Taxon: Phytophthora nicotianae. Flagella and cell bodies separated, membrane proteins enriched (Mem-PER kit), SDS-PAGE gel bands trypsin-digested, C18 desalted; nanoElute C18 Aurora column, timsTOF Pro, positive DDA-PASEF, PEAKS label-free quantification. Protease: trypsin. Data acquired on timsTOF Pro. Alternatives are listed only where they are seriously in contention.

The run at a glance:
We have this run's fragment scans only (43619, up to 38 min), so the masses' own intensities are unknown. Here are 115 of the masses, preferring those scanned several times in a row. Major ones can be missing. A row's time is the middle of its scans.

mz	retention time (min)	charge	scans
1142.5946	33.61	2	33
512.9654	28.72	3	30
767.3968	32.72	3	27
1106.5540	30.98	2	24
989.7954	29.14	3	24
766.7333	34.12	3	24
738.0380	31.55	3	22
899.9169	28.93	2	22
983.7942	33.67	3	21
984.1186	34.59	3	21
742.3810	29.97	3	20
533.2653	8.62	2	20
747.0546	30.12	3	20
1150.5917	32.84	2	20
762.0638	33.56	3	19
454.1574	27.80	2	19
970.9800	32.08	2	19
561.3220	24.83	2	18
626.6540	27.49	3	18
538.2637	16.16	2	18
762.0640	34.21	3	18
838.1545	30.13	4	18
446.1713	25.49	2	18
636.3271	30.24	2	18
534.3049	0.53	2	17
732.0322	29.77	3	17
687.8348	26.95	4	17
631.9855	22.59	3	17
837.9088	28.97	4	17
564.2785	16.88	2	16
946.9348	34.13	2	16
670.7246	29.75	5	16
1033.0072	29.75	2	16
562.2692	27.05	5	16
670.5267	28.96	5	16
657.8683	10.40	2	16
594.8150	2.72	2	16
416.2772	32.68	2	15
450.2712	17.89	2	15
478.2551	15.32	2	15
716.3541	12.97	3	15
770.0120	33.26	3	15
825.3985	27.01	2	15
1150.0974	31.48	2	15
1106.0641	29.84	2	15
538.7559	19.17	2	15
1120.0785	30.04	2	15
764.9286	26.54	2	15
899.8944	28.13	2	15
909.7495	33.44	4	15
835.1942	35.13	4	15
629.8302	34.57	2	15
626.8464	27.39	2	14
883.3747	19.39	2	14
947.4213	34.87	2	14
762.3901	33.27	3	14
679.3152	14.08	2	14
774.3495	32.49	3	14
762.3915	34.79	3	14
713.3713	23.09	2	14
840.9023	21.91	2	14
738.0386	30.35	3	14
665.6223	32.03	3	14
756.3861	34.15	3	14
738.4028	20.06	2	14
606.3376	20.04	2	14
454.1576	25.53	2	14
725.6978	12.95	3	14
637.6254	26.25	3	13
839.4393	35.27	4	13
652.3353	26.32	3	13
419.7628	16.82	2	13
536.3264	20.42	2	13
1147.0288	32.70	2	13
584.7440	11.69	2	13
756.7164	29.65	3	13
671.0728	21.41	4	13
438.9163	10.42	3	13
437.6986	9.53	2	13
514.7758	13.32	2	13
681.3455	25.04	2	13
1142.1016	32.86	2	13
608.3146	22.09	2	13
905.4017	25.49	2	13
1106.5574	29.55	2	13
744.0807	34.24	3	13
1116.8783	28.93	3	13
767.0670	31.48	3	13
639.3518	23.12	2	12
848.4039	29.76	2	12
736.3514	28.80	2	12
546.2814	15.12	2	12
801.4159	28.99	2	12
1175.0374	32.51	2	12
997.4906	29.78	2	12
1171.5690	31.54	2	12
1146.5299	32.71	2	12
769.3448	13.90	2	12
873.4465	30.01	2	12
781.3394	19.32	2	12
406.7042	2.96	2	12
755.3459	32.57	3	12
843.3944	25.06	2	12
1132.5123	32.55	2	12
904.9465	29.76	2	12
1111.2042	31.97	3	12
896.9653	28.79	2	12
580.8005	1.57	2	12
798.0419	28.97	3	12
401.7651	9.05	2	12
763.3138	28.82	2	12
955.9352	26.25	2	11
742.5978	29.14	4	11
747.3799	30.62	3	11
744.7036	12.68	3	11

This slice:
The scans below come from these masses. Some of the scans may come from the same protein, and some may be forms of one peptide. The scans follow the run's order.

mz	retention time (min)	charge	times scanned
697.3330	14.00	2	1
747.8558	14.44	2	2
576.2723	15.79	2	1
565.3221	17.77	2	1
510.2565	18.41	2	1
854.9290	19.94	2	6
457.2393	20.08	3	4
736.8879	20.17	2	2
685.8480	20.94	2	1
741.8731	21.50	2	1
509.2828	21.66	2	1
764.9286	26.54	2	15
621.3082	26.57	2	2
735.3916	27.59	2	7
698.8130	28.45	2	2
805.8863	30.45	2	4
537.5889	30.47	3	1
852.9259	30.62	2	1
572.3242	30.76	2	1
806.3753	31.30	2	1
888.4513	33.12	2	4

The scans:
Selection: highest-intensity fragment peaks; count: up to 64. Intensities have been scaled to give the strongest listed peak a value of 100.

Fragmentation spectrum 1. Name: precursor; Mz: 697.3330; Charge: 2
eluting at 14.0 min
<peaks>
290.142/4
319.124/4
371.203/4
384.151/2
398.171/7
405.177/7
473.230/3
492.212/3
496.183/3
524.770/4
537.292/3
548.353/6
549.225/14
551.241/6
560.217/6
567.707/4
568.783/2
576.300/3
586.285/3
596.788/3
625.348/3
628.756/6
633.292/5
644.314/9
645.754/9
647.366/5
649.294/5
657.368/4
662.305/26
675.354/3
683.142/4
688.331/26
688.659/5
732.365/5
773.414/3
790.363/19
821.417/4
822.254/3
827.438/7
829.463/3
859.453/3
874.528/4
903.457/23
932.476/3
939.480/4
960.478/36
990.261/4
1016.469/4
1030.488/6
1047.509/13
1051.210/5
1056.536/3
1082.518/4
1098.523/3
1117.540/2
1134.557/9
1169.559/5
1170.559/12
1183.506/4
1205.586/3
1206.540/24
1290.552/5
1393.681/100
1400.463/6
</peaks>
Candidates:
1. STASSGLQLGSDDR 0.99
Protein: Mitochondrial-processing peptidase subunit alpha-2 (AM587_10016990, W2IFE1)
Interpreted peaks: y2 290.14, y3 405.18, y4 492.21, y5 549.23, b7-H2O 586.29, y6 662.31, precursor-H2O^2 688.33, b8 732.37, y7 790.36, b9-H2O 827.44, y8 903.46, y9 960.48, y10-NH3 1030.49, y10 1047.51, y11 1134.56, y12 1205.59

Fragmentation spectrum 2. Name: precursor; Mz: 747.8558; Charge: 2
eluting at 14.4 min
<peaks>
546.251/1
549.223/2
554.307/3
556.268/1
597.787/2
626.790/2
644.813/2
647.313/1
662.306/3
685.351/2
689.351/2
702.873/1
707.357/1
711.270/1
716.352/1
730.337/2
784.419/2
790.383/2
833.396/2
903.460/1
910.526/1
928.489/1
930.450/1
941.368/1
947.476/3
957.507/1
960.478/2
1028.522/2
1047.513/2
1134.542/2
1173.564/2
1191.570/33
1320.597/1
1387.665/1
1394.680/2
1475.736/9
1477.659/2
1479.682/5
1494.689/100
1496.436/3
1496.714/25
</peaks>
Compared with scan 1, this peptide measures about 101.05 Da heavier. Recurring here: scan 1's y5, y6, y8, y9, y10 and y11. Moved by the same mass: scan 1's b8 to 833.40 (b9 here).
Candidates:
1. TSTASSGLQLGSDDR 0.90
Protein: Mitochondrial-processing peptidase subunit alpha-2 (AM587_10016990, W2IFE1)
Interpreted peaks: y5 549.22, y13-H2O^2 644.81, y6 662.31, y7 790.38, b9 833.40, y8 903.46, b10-H2O 928.49, y9 960.48, y10 1047.51, y11 1134.54, b14 1320.60

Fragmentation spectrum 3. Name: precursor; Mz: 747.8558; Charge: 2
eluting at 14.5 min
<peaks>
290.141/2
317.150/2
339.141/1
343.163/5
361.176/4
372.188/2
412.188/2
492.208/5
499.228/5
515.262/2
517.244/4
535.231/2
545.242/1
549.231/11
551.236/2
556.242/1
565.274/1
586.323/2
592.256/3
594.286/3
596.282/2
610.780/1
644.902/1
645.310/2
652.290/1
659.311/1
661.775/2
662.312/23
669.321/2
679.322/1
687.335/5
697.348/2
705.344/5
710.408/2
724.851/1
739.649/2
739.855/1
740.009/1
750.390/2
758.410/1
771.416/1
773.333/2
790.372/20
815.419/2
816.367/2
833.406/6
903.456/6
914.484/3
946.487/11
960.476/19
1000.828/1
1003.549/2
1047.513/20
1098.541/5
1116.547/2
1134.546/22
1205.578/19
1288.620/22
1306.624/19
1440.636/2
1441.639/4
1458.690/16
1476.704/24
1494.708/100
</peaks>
Same precursor as scan 2 and at about the same time. Shared peaks include that scan's b9, y5, y6, y7, y8, y9, y10 and y11.
Candidates:
1. TSTASSGLQLGSDDR 0.99
Protein: Mitochondrial-processing peptidase subunit alpha-2 (AM587_10016990, W2IFE1)
Interpreted peaks: y2 290.14, b4-H2O 343.16, b4 361.18, y4 492.21, b6 535.23, y5 549.23, b7 592.26, y12-H2O^2 594.29, y13-NH3^2 645.31, y6 662.31, b8-H2O 687.34, b8 705.34, y7-NH3 773.33, y7 790.37, b9-NH3 816.37, b9 833.41, y8 903.46, b10 946.49, y9 960.48, y10 1047.51, y11-H2O 1116.55, y11 1134.55, b13 1205.58, y13-H2O 1288.62, y13 1306.62, precursor 1494.71

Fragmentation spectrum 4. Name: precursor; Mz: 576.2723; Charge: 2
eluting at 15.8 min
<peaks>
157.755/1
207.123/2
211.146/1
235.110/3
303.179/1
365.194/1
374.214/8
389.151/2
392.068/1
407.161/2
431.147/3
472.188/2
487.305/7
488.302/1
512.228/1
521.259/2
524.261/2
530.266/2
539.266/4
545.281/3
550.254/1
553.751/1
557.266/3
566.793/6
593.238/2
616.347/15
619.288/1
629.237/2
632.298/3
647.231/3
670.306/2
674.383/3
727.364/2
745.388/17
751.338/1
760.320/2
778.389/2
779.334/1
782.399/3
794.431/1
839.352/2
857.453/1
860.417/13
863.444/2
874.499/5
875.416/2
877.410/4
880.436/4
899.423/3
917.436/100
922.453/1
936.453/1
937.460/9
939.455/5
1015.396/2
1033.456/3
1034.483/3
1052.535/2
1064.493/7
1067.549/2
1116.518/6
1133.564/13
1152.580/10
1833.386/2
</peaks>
Candidates:
1. SFGDEELAQR 0.99
Protein: ABC transporter A family member 1 (AM587_10011142, A0A0W8CC09)
Interpreted peaks: b2 235.11, y2 303.18, y3 374.21, b4-H2O 389.15, b4 407.16, GDEE internal 431.15, y4 487.31, y5 616.35, b6-H2O 647.23, y6-H2O 727.36, y6 745.39, b7-H2O 760.32, y7 860.42, y8-H2O 899.42, y8 917.44, y9 1064.49

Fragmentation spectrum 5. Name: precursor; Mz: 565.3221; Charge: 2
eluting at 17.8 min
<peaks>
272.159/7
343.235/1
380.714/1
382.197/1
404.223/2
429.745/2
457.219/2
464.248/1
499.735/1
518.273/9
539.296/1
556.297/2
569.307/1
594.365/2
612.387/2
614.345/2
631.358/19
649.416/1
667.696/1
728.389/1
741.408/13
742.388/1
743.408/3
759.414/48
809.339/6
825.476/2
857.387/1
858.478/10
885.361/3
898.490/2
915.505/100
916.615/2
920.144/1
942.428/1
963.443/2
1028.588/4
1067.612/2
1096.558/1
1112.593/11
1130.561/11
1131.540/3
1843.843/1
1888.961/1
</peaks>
Candidates:
1. TIGVQLNTGAR 0.99
Protein: Mitochondrial-processing peptidase subunit alpha-2 (AM587_10016990, W2IFE1)
Interpreted peaks: b3 272.16, y4 404.22, y8^2 429.75, y5 518.27, b6-H2O 594.37, y6 631.36, y7-H2O 741.41, y7-NH3 742.39, y7 759.41, y8 858.48, y9-NH3 898.49, y9 915.51, y10 1028.59

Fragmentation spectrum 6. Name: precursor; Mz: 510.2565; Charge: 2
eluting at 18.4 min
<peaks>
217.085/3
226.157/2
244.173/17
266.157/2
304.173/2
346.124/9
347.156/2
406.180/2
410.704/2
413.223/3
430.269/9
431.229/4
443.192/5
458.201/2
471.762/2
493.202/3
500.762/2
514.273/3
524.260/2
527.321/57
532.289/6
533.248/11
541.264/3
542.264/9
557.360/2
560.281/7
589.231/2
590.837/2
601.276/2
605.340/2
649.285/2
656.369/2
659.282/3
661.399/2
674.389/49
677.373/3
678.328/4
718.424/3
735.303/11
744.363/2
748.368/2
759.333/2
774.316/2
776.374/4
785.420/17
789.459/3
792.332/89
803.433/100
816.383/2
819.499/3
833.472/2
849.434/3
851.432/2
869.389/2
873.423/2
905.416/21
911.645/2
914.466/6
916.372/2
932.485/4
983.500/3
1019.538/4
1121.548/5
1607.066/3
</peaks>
Candidates:
1. SEEFPSVPK 0.99
Protein: Mitochondrial-processing peptidase subunit alpha-2 (AM587_10016990, W2IFE1)
Interpreted peaks: b2 217.09, y2-H2O 226.16, b3 346.12, y4 430.27, FPSV internal 431.23, b4 493.20, y5 527.32, y6-H2O 656.37, b6-H2O 659.28, y6 674.39, y7-H2O 785.42, y7 803.43, y8-H2O 914.47, y8 932.49

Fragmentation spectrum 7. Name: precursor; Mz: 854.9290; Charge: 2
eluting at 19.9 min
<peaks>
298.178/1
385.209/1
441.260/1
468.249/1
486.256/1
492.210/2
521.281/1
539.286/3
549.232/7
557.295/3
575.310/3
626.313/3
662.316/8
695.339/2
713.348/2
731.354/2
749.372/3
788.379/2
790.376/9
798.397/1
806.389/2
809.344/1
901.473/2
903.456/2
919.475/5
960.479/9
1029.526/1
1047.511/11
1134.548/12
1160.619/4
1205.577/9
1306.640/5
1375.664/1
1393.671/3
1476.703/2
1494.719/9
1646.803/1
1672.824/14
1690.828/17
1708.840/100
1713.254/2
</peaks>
Compared with scan 2, the neutral mass is about 214.15 Da heavier. Recurring here: that scan's y5, y6, y7, y8, y9, y10 and y11.
Candidates:
1. LTTSTASSGLQLGSDDR 0.99
Protein: Mitochondrial-processing peptidase subunit alpha-2 (AM587_10016990, W2IFE1)
Interpreted peaks: b3-H2O 298.18, b4-H2O 385.21, b5-H2O 486.26, y4 492.21, y5 549.23, b6-H2O 557.30, b6 575.31, y6 662.32, b8-H2O 731.35, b8 749.37, b9-H2O 788.38, y7 790.38, y16^2 798.40, b9 806.39, b10-H2O 901.47, y8 903.46, b10 919.48, y9 960.48, b11-H2O 1029.53, y10 1047.51, y11 1134.55, b12 1160.62, y12 1205.58, y13 1306.64, y14-H2O 1375.66, y14 1393.67, y15-H2O 1476.70, y15 1494.72, precursor 1708.84

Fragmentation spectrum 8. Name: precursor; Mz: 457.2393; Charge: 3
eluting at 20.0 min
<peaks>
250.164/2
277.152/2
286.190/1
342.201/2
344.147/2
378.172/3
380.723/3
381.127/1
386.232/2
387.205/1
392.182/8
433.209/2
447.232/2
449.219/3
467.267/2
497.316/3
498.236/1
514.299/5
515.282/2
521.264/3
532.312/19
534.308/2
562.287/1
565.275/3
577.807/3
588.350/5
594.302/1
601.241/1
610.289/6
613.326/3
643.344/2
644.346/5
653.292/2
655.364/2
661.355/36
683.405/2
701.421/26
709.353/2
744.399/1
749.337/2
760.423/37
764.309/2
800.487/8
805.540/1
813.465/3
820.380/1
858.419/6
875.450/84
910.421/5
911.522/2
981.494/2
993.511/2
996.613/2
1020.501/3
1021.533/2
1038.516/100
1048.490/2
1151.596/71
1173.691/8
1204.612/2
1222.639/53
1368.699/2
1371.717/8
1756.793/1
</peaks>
Candidates:
1. FALYDVEEQKK 0.99
Protein: Mitochondrial-processing peptidase subunit alpha-2 (AM587_10016990, W2IFE1)
Interpreted peaks: DVE internal 344.15, LYD internal 392.18, y4-H2O 514.30, y4-NH3 515.28, y4 532.31, b5 610.29, y5-H2O 643.34, y5 661.36, b6 709.35, y6 760.42, y7-NH3 858.42, y7 875.45, y8-H2O 1020.50, y8 1038.52, y9 1151.60, y10 1222.64

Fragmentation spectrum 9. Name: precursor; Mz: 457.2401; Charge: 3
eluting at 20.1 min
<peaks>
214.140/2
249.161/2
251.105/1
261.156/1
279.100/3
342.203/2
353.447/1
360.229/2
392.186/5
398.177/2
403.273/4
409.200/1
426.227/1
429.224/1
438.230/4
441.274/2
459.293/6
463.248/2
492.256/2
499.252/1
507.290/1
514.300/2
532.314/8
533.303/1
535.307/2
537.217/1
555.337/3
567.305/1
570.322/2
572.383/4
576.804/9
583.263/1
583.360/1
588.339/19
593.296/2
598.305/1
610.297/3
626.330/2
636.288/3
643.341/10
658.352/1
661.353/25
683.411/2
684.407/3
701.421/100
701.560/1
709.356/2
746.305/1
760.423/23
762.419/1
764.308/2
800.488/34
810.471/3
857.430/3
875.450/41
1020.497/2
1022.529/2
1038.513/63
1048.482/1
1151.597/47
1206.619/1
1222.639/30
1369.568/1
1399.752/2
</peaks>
The same precursor as scan 8 and at about the same time. Shared peaks include scan 8's b6, y4, y5, y6, y7, y8, y9 and y10.
Candidates:
1. FALYDVEEQKK 0.99
Protein: Mitochondrial-processing peptidase subunit alpha-2 (AM587_10016990, W2IFE1)
Interpreted peaks: YD-CO internal 251.11, YD internal 279.10, LYD internal 392.19, y3 403.27, y7-H2O^2 429.22, y7^2 438.23, y4-H2O 514.30, y4 532.31, y9-H2O^2 567.31, b5 610.30, y5-H2O 643.34, y5 661.35, b6 709.36, y6 760.42, y7-H2O 857.43, y7 875.45, y8-H2O 1020.50, y8 1038.51, y9 1151.60, y10 1222.64

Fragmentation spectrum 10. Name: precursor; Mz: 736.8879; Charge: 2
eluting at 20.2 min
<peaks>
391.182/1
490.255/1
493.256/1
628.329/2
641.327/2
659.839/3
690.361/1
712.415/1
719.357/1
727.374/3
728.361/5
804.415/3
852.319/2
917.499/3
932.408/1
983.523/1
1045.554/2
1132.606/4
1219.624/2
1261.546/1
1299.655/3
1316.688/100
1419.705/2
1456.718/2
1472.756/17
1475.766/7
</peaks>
Candidates:
1. GVPSSQLNTVVEDK 0.99
Protein: ABC transporter A family member 1 (AM587_10011142, A0A0W8CC09)
Interpreted peaks: y3 391.18, y4 490.26, y6 690.36, precursor-NH3^2 728.36, y7 804.42, y8 917.50, b10 983.52, y9 1045.55, y10 1132.61, y11 1219.62, y12-NH3 1299.66, y12 1316.69

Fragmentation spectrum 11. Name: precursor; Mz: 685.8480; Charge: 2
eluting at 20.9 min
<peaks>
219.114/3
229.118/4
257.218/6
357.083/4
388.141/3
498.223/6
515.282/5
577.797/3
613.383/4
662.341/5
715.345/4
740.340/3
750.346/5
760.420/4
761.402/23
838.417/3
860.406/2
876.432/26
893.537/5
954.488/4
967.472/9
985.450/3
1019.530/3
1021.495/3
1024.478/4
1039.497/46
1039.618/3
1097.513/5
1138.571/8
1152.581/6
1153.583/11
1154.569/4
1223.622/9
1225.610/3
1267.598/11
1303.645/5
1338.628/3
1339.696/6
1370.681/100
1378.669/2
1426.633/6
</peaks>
Compared with scan 9, the neutral mass is about 0.98 Da heavier. Moved by the same mass: that scan's y5 to 662.34, y6 to 761.40, y7 to 876.43, y8 to 1039.50, y9 to 1152.58.
Candidates:
1. FALYDVEEQ(deam)KK 0.80
2. something else 0.20
Protein: Mitochondrial-processing peptidase subunit alpha-2 (AM587_10016990, W2IFE1), if the peptide is right
Interpreted peaks: b2 219.11, y4-H2O 515.28, y5 662.34, y6 761.40, y7 876.43, y8-H2O 1021.50, y8 1039.50, y9 1152.58, y10 1223.62, precursor 1370.68

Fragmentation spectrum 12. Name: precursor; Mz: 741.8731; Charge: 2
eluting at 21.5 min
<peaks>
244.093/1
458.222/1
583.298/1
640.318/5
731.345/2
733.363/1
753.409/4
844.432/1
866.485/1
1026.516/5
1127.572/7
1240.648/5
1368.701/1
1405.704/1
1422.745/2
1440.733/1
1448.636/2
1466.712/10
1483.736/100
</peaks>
Candidates:
1. NQITC(cam)LLGHNGAGK 0.90
Protein: ABC transporter A family member 1 (AM587_10011142, A0A0W8CC09)
Interpreted peaks: y6 583.30, y7 640.32, precursor-NH3^2 733.36, y8 753.41, y9 866.49, y10 1026.52, y11 1127.57, y12 1240.65, y13 1368.70

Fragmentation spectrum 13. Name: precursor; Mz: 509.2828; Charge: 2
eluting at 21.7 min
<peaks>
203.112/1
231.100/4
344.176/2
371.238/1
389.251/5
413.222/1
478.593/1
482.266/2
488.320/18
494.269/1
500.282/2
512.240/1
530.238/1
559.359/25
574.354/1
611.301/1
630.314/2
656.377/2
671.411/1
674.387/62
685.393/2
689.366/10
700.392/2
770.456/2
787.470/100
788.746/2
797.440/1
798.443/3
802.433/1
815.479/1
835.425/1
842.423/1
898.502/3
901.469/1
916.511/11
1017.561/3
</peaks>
Candidates:
1. TELDAVITR 0.99
Protein: ABC transporter A family member 1 (AM587_10011142, A0A0W8CC09)
Interpreted peaks: b2 231.10, b3 344.18, y3-H2O 371.24, y3 389.25, y4 488.32, precursor-H2O^2 500.28, b5-H2O 512.24, b5 530.24, y5 559.36, b6-H2O 611.30, y6-H2O 656.38, y6 674.39, y7-NH3 770.46, y7 787.47, y8-H2O 898.50, y8 916.51, precursor 1017.56

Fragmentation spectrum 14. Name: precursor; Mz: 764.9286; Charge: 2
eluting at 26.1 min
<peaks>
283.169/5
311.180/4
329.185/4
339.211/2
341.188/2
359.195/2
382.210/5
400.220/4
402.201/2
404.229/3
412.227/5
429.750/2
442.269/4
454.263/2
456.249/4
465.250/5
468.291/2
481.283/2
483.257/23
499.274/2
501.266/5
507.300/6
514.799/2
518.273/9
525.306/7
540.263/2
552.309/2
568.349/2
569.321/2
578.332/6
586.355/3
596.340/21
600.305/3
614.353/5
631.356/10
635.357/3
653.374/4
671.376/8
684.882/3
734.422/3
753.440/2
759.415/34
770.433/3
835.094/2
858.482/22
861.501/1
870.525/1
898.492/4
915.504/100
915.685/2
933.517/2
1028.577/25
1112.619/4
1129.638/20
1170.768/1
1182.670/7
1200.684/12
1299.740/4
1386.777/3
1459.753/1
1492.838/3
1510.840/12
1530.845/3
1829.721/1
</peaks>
Relative to scan 5, this peptide measures about 399.21 Da heavier. The peaks in common include scan 5's y4, y5, y6, y7, y8, y8^2, y9 and y10. Shifted by that mass: that scan's b3 to 671.38 (b8 here).
Candidates:
1. AASVATIGVQLNTGAR 0.99
Protein: Mitochondrial-processing peptidase subunit alpha-2 (AM587_10016990, W2IFE1)
Interpreted peaks: b4 329.19, SVAT internal 359.20, b5-H2O 382.21, b5 400.22, y4 404.23, y8^2 429.75, b6-H2O 483.26, b6 501.27, y10^2 514.80, y5 518.27, a7 586.36, b7-H2O 596.34, b7 614.35, y6 631.36, b8-H2O 653.37, b8 671.38, y14-H2O^2 684.88, y7 759.42, b9 770.43, y8 858.48, b10 898.49, y9 915.50, y10 1028.58, y11-NH3 1112.62, y11 1129.64, y12-H2O 1182.67, y12 1200.68, y13 1299.74, y14 1386.78

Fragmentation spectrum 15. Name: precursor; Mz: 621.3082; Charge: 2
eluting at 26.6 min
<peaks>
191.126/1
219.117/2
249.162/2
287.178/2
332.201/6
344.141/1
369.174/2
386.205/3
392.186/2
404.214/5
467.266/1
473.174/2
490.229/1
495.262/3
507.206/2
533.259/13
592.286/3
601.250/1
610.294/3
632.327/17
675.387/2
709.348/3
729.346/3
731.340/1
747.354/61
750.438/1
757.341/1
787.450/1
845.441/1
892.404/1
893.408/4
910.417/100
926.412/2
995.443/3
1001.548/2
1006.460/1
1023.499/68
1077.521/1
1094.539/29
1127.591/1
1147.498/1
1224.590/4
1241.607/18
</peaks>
Compared with scan 8, this peptide measures about 128.09 Da lighter. Recurring here: that scan's b5 and b6. Shifted by that mass: scan 8's y4 to 404.21 (y3 here), y5 to 533.26 (y4 here), y6 to 632.33 (y5 here), y7 to 747.35 (y6 here), y8 to 910.42 (y7 here).
Candidates:
1. FALYDVEEQK 0.99
Protein: Mitochondrial-processing peptidase subunit alpha-2 (AM587_10016990, W2IFE1)
Interpreted peaks: b2 219.12, b3 332.20, y3-H2O 386.21, LYD internal 392.19, y3 404.21, a4 467.27, b4 495.26, y4 533.26, b5-H2O 592.29, b5 610.29, y5 632.33, b6 709.35, y6-H2O 729.35, y6 747.35, y7-H2O 892.40, y7 910.42, y8 1023.50, y9-NH3 1077.52, y9 1094.54, precursor 1241.61

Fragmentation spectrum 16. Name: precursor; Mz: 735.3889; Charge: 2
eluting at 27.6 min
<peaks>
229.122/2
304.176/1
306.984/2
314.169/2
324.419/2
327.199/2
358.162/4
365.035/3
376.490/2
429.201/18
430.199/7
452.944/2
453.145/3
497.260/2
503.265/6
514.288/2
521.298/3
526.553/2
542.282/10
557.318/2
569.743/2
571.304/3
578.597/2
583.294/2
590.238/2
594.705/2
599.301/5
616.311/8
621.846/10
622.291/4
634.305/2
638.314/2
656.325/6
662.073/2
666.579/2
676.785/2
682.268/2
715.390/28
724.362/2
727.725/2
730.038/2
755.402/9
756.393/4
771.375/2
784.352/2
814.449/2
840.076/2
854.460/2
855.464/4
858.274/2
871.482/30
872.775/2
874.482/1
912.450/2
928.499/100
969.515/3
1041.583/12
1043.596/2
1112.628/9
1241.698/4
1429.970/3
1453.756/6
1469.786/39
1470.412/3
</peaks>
Candidates:
1. DIEAIGGVVNAQAGR 0.99
Protein: Mitochondrial-processing peptidase subunit alpha-2 (AM587_10016990, W2IFE1)
Interpreted peaks: b2 229.12, b3 358.16, b4 429.20, a5 514.29, y11^2 521.30, b5 542.28, b6 599.30, y6 616.31, b7-H2O 638.31, b7 656.33, y7 715.39, b8 755.40, y8 814.45, b9 854.46, y9 871.48, y10 928.50, y11 1041.58, y12 1112.63

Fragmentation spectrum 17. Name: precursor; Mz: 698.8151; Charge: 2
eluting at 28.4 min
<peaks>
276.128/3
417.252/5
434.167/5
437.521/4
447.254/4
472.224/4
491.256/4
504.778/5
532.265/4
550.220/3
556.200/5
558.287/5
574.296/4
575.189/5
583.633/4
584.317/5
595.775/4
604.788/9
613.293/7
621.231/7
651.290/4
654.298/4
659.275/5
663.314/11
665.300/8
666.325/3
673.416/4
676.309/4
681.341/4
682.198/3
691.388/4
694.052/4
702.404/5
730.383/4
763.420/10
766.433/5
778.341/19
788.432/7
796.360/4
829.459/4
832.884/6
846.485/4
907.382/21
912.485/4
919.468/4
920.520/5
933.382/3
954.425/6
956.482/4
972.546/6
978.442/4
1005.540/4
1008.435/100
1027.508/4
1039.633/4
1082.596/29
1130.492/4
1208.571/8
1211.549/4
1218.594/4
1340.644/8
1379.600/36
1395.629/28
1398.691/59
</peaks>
Candidates:
1. GMSITEDMDEIR 0.99
Protein: ABC transporter A family member 1 (AM587_10011142, A0A0W8CC09)
Interpreted peaks: y3 417.25, b5-H2O 472.22, y4 532.27, y10-H2O^2 595.78, y10^2 604.79, y5 663.31, y6 778.34, y7 907.38, y8 1008.44

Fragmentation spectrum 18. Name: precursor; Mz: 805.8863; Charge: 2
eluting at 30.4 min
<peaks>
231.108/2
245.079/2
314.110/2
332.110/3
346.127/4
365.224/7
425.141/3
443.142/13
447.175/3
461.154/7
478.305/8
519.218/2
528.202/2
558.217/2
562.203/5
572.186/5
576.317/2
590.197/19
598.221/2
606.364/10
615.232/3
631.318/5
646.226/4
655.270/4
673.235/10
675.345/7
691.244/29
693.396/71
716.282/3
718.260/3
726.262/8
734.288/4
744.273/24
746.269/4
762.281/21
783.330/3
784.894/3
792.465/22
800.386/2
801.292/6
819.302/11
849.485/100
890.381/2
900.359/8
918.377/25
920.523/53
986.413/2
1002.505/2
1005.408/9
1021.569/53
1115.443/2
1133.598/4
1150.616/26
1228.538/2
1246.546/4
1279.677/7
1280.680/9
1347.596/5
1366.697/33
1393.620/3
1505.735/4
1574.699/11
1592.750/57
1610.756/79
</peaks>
Candidates:
1. DESEETAGVSQLFAK 0.99
Protein: Mitochondrial-processing peptidase subunit alpha-2 (AM587_10016990, W2IFE1)
Interpreted peaks: b2 245.08, b3 332.11, ESE internal 346.13, y3 365.22, b4-H2O 443.14, SEET internal 447.18, b4 461.15, y4 478.31, a5 562.20, b5-H2O 572.19, b5 590.20, y5 606.36, b6-H2O 673.24, y13-NH3^2 675.35, b6 691.24, y6 693.40, a7 734.29, b7-H2O 744.27, b7 762.28, y7 792.47, b8-H2O 801.29, b8 819.30, y8 849.49, a9 890.38, b9-H2O 900.36, b9 918.38, y9 920.52, b10 1005.41, y10 1021.57, b11-H2O 1115.44, y11-NH3 1133.60, y11 1150.62, b12-H2O 1228.54, b12 1246.55, y13 1366.70, b13 1393.62, precursor 1610.76

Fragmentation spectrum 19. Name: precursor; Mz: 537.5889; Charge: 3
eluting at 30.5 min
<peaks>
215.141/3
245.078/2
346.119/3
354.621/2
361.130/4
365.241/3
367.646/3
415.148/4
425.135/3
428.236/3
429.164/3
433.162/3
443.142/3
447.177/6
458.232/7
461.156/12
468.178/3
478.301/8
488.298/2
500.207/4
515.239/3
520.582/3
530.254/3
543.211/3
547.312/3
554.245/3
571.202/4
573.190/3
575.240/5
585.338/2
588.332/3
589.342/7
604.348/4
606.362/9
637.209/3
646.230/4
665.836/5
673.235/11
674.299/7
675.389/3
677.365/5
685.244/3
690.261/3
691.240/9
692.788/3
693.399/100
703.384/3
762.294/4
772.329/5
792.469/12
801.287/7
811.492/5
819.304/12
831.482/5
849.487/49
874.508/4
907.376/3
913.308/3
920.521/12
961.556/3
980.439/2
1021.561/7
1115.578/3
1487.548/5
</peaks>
Same neutral mass as scan 18, in a different charge state and at about the same time. Recurring here: that scan's b8, y4, y5, y6, y7, y8, y9 and y10.
Candidates:
1. DESEETAGVSQLFAK 0.99
Protein: Mitochondrial-processing peptidase subunit alpha-2 (AM587_10016990, W2IFE1)
Interpreted peaks: b2 245.08, a4 433.16, b4-H2O 443.14, SEET internal 447.18, b4 461.16, y4 478.30, y5-NH3 589.34, y5 606.36, b6-H2O 673.24, y6-H2O 675.39, b6 691.24, y6 693.40, b7 762.29, y7 792.47, b8-H2O 801.29, b8 819.30, y8-H2O 831.48, y8 849.49, y9 920.52, y10 1021.56

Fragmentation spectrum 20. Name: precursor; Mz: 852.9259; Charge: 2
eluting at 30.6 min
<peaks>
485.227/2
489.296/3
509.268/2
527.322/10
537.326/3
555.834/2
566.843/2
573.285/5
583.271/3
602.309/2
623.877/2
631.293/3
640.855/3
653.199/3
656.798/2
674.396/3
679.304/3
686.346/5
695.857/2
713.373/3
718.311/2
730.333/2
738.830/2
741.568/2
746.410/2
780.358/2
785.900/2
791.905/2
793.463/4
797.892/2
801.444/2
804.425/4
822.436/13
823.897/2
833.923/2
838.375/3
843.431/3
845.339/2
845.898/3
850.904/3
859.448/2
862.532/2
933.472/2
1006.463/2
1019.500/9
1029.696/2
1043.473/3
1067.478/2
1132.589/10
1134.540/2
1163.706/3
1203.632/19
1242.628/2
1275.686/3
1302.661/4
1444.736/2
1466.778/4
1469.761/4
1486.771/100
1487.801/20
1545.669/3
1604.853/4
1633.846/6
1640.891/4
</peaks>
Candidates:
1. AM(ox)PSVALSEEFPSVPK 0.55
2. something else 0.45
Protein: Mitochondrial-processing peptidase subunit alpha-2 (AM587_10016990, W2IFE1), if the peptide is right
Interpreted peaks: b6-CH4SO 509.27, y5 527.32, y11^2 602.31, y6 674.40, b7 686.35, y9 1019.50, y10 1132.59, y11 1203.63, y14-NH3 1469.76, y14 1486.77, y15 1633.85

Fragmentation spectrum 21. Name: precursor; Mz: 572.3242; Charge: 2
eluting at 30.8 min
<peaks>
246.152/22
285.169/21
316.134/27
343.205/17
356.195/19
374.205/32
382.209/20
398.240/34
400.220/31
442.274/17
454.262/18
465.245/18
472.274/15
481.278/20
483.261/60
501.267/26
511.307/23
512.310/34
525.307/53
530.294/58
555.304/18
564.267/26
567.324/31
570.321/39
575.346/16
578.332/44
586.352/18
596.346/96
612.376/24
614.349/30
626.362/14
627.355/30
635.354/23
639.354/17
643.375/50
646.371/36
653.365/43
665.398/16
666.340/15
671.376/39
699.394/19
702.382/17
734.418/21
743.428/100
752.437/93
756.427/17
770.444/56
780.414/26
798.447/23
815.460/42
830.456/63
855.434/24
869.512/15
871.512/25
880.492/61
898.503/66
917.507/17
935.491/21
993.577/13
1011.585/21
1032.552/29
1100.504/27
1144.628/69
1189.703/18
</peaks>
Against scan 14, the neutral mass is about 385.21 Da lighter. Shared peaks include that scan's b5, b6, b7, b8, b9 and b10. Shifted by that mass: scan 14's y7 to 374.21 (y3 here), y9 to 530.29 (y5 here), y10 to 643.38 (y6 here), y12 to 815.46 (y8 here).
Candidates:
1. AASVATIGVQLN 0.99
Protein: Mitochondrial-processing peptidase subunit alpha-2 (AM587_10016990, W2IFE1)
Interpreted peaks: y3-H2O 356.20, y3 374.21, b5-H2O 382.21, IGVQ internal 398.24, b5 400.22, b6-H2O 483.26, b6 501.27, y5 530.29, b7-H2O 596.35, b7 614.35, y6-NH3 626.36, y6 643.38, b8-H2O 653.37, b8 671.38, b9-H2O 752.44, b9 770.44, y8-NH3 798.45, y8 815.46, b10-H2O 880.49, b10 898.50, b11-H2O 993.58, b11 1011.59

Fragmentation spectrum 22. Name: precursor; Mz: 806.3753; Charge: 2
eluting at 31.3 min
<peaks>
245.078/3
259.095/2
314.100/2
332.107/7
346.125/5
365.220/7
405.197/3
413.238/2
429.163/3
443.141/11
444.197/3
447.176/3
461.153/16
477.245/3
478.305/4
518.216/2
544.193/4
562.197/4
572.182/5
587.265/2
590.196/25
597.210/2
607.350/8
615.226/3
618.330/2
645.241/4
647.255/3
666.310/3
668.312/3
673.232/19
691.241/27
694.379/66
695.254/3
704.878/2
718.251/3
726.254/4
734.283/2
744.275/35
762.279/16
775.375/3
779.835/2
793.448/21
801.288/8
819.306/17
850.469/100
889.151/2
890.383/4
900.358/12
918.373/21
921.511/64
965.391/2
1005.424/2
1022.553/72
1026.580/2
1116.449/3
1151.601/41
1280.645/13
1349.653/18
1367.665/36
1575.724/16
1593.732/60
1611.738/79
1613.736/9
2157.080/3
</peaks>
Compared with scan 18, the neutral mass is about 0.98 Da heavier. Shared peaks include scan 18's b4, b5, b6, b7, b8, b9, y3 and y4. Moved by the same mass: scan 18's y5 to 607.35, y6 to 694.38, y7 to 793.45, y8 to 850.47, y9 to 921.51.
Candidates:
1. DESEETAGVSQ(deam)LFAK 0.99
Protein: Mitochondrial-processing peptidase subunit alpha-2 (AM587_10016990, W2IFE1)
Interpreted peaks: b2 245.08, EE internal 259.10, b3-H2O 314.10, b3 332.11, ESE internal 346.13, y3 365.22, b4-H2O 443.14, SEET internal 447.18, b4 461.15, y4 478.31, a5 562.20, b5-H2O 572.18, b5 590.20, y5 607.35, b6-H2O 673.23, b6 691.24, y6 694.38, a7 734.28, b7-H2O 744.28, b7 762.28, y7 793.45, b8-H2O 801.29, b8 819.31, y8 850.47, a9 890.38, b9-H2O 900.36, b9 918.37, y9 921.51, y10 1022.55, b11-H2O 1116.45, y11 1151.60, y12 1280.65, y13-H2O 1349.65, y13 1367.67, precursor 1611.74

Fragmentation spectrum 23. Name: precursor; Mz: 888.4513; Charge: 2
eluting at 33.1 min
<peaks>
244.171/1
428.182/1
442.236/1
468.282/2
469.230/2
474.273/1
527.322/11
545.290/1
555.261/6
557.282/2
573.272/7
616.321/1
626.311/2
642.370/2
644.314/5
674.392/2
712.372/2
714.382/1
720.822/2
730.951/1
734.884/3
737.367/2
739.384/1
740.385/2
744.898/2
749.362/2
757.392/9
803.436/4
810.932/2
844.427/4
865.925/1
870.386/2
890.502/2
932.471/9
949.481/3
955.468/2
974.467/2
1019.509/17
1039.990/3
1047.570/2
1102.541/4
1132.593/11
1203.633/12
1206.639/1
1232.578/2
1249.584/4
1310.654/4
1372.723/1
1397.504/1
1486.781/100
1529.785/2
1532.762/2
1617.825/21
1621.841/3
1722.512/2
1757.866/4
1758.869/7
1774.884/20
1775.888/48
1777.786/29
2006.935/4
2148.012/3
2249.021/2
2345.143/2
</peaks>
Compared with scan 6, the neutral mass is about 756.39 Da heavier. The peaks in common include that scan's y5, y6, y7 and y8. Moved by the same mass: scan 6's b4 to 1249.58 (b12 here).
Candidates:
1. SAMPSVALSEEFPSVPK 0.99
Protein: Mitochondrial-processing peptidase subunit alpha-2 (AM587_10016990, W2IFE1)
Interpreted peaks: PSVAL internal 468.28, y5 527.32, b6-H2O 555.26, b6 573.27, b7 644.31, y6 674.39, y14-H2O^2 734.88, b8-H2O 739.38, b8 757.39, y7 803.44, b9 844.43, y8 932.47, b10-H2O 955.47, y9 1019.51, y10 1132.59, y11 1203.63, b12 1249.58, y14 1486.78, y15 1617.83, precursor 1775.89

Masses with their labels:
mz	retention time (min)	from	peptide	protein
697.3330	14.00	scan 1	STASSGLQLGSDDR	Mitochondrial-processing peptidase subunit alpha-2 (W2IFE1)
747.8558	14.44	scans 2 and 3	TSTASSGLQLGSDDR	Mitochondrial-processing peptidase subunit alpha-2 (W2IFE1)
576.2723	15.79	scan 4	SFGDEELAQR	ABC transporter A family member 1 (A0A0W8CC09)
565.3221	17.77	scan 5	TIGVQLNTGAR	Mitochondrial-processing peptidase subunit alpha-2 (W2IFE1)
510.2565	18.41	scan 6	SEEFPSVPK	Mitochondrial-processing peptidase subunit alpha-2 (W2IFE1)
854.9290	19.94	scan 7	LTTSTASSGLQLGSDDR	Mitochondrial-processing peptidase subunit alpha-2 (W2IFE1)
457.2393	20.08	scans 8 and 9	FALYDVEEQKK	Mitochondrial-processing peptidase subunit alpha-2 (W2IFE1)
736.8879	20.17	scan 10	GVPSSQLNTVVEDK	ABC transporter A family member 1 (A0A0W8CC09)
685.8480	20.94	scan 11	FALYDVEEQ(deam)KK (uncertain)	Mitochondrial-processing peptidase subunit alpha-2 (W2IFE1), if the peptide is right
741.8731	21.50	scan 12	NQITC(cam)LLGHNGAGK	ABC transporter A family member 1 (A0A0W8CC09)
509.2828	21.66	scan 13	TELDAVITR	ABC transporter A family member 1 (A0A0W8CC09)
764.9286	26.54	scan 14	AASVATIGVQLNTGAR	Mitochondrial-processing peptidase subunit alpha-2 (W2IFE1)
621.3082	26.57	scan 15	FALYDVEEQK	Mitochondrial-processing peptidase subunit alpha-2 (W2IFE1)
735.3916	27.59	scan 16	DIEAIGGVVNAQAGR	Mitochondrial-processing peptidase subunit alpha-2 (W2IFE1)
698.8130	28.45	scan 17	GMSITEDMDEIR	ABC transporter A family member 1 (A0A0W8CC09)
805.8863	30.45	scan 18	DESEETAGVSQLFAK	Mitochondrial-processing peptidase subunit alpha-2 (W2IFE1)
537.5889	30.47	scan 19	DESEETAGVSQLFAK	Mitochondrial-processing peptidase subunit alpha-2 (W2IFE1)
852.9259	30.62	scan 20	AM(ox)PSVALSEEFPSVPK (uncertain)	Mitochondrial-processing peptidase subunit alpha-2 (W2IFE1), if the peptide is right
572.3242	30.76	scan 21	AASVATIGVQLN	Mitochondrial-processing peptidase subunit alpha-2 (W2IFE1)
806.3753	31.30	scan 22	DESEETAGVSQ(deam)LFAK	Mitochondrial-processing peptidase subunit alpha-2 (W2IFE1)
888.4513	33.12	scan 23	SAMPSVALSEEFPSVPK	Mitochondrial-processing peptidase subunit alpha-2 (W2IFE1)

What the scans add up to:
- Scans 1, 2, 3, 5, 6, 7, 8, 9, 14, 15, 16, 18, 19, 21, 22 and 23: 12 peptides of Mitochondrial-processing peptidase subunit alpha-2 (AM587_10016990, W2IFE1). These scans cover residues 22-38, 49-96, 113-127 and 157-167 of its 447 residues. Scans 11 and 20 may belong here too.
- Scans 4, 10, 12, 13 and 17: 5 peptides of ABC transporter A family member 1 (AM587_10011142, A0A0W8CC09). These scans cover residues 744-757, 779-790, 824-832, 1669-1682 and 1835-1844 of its 1969 residues.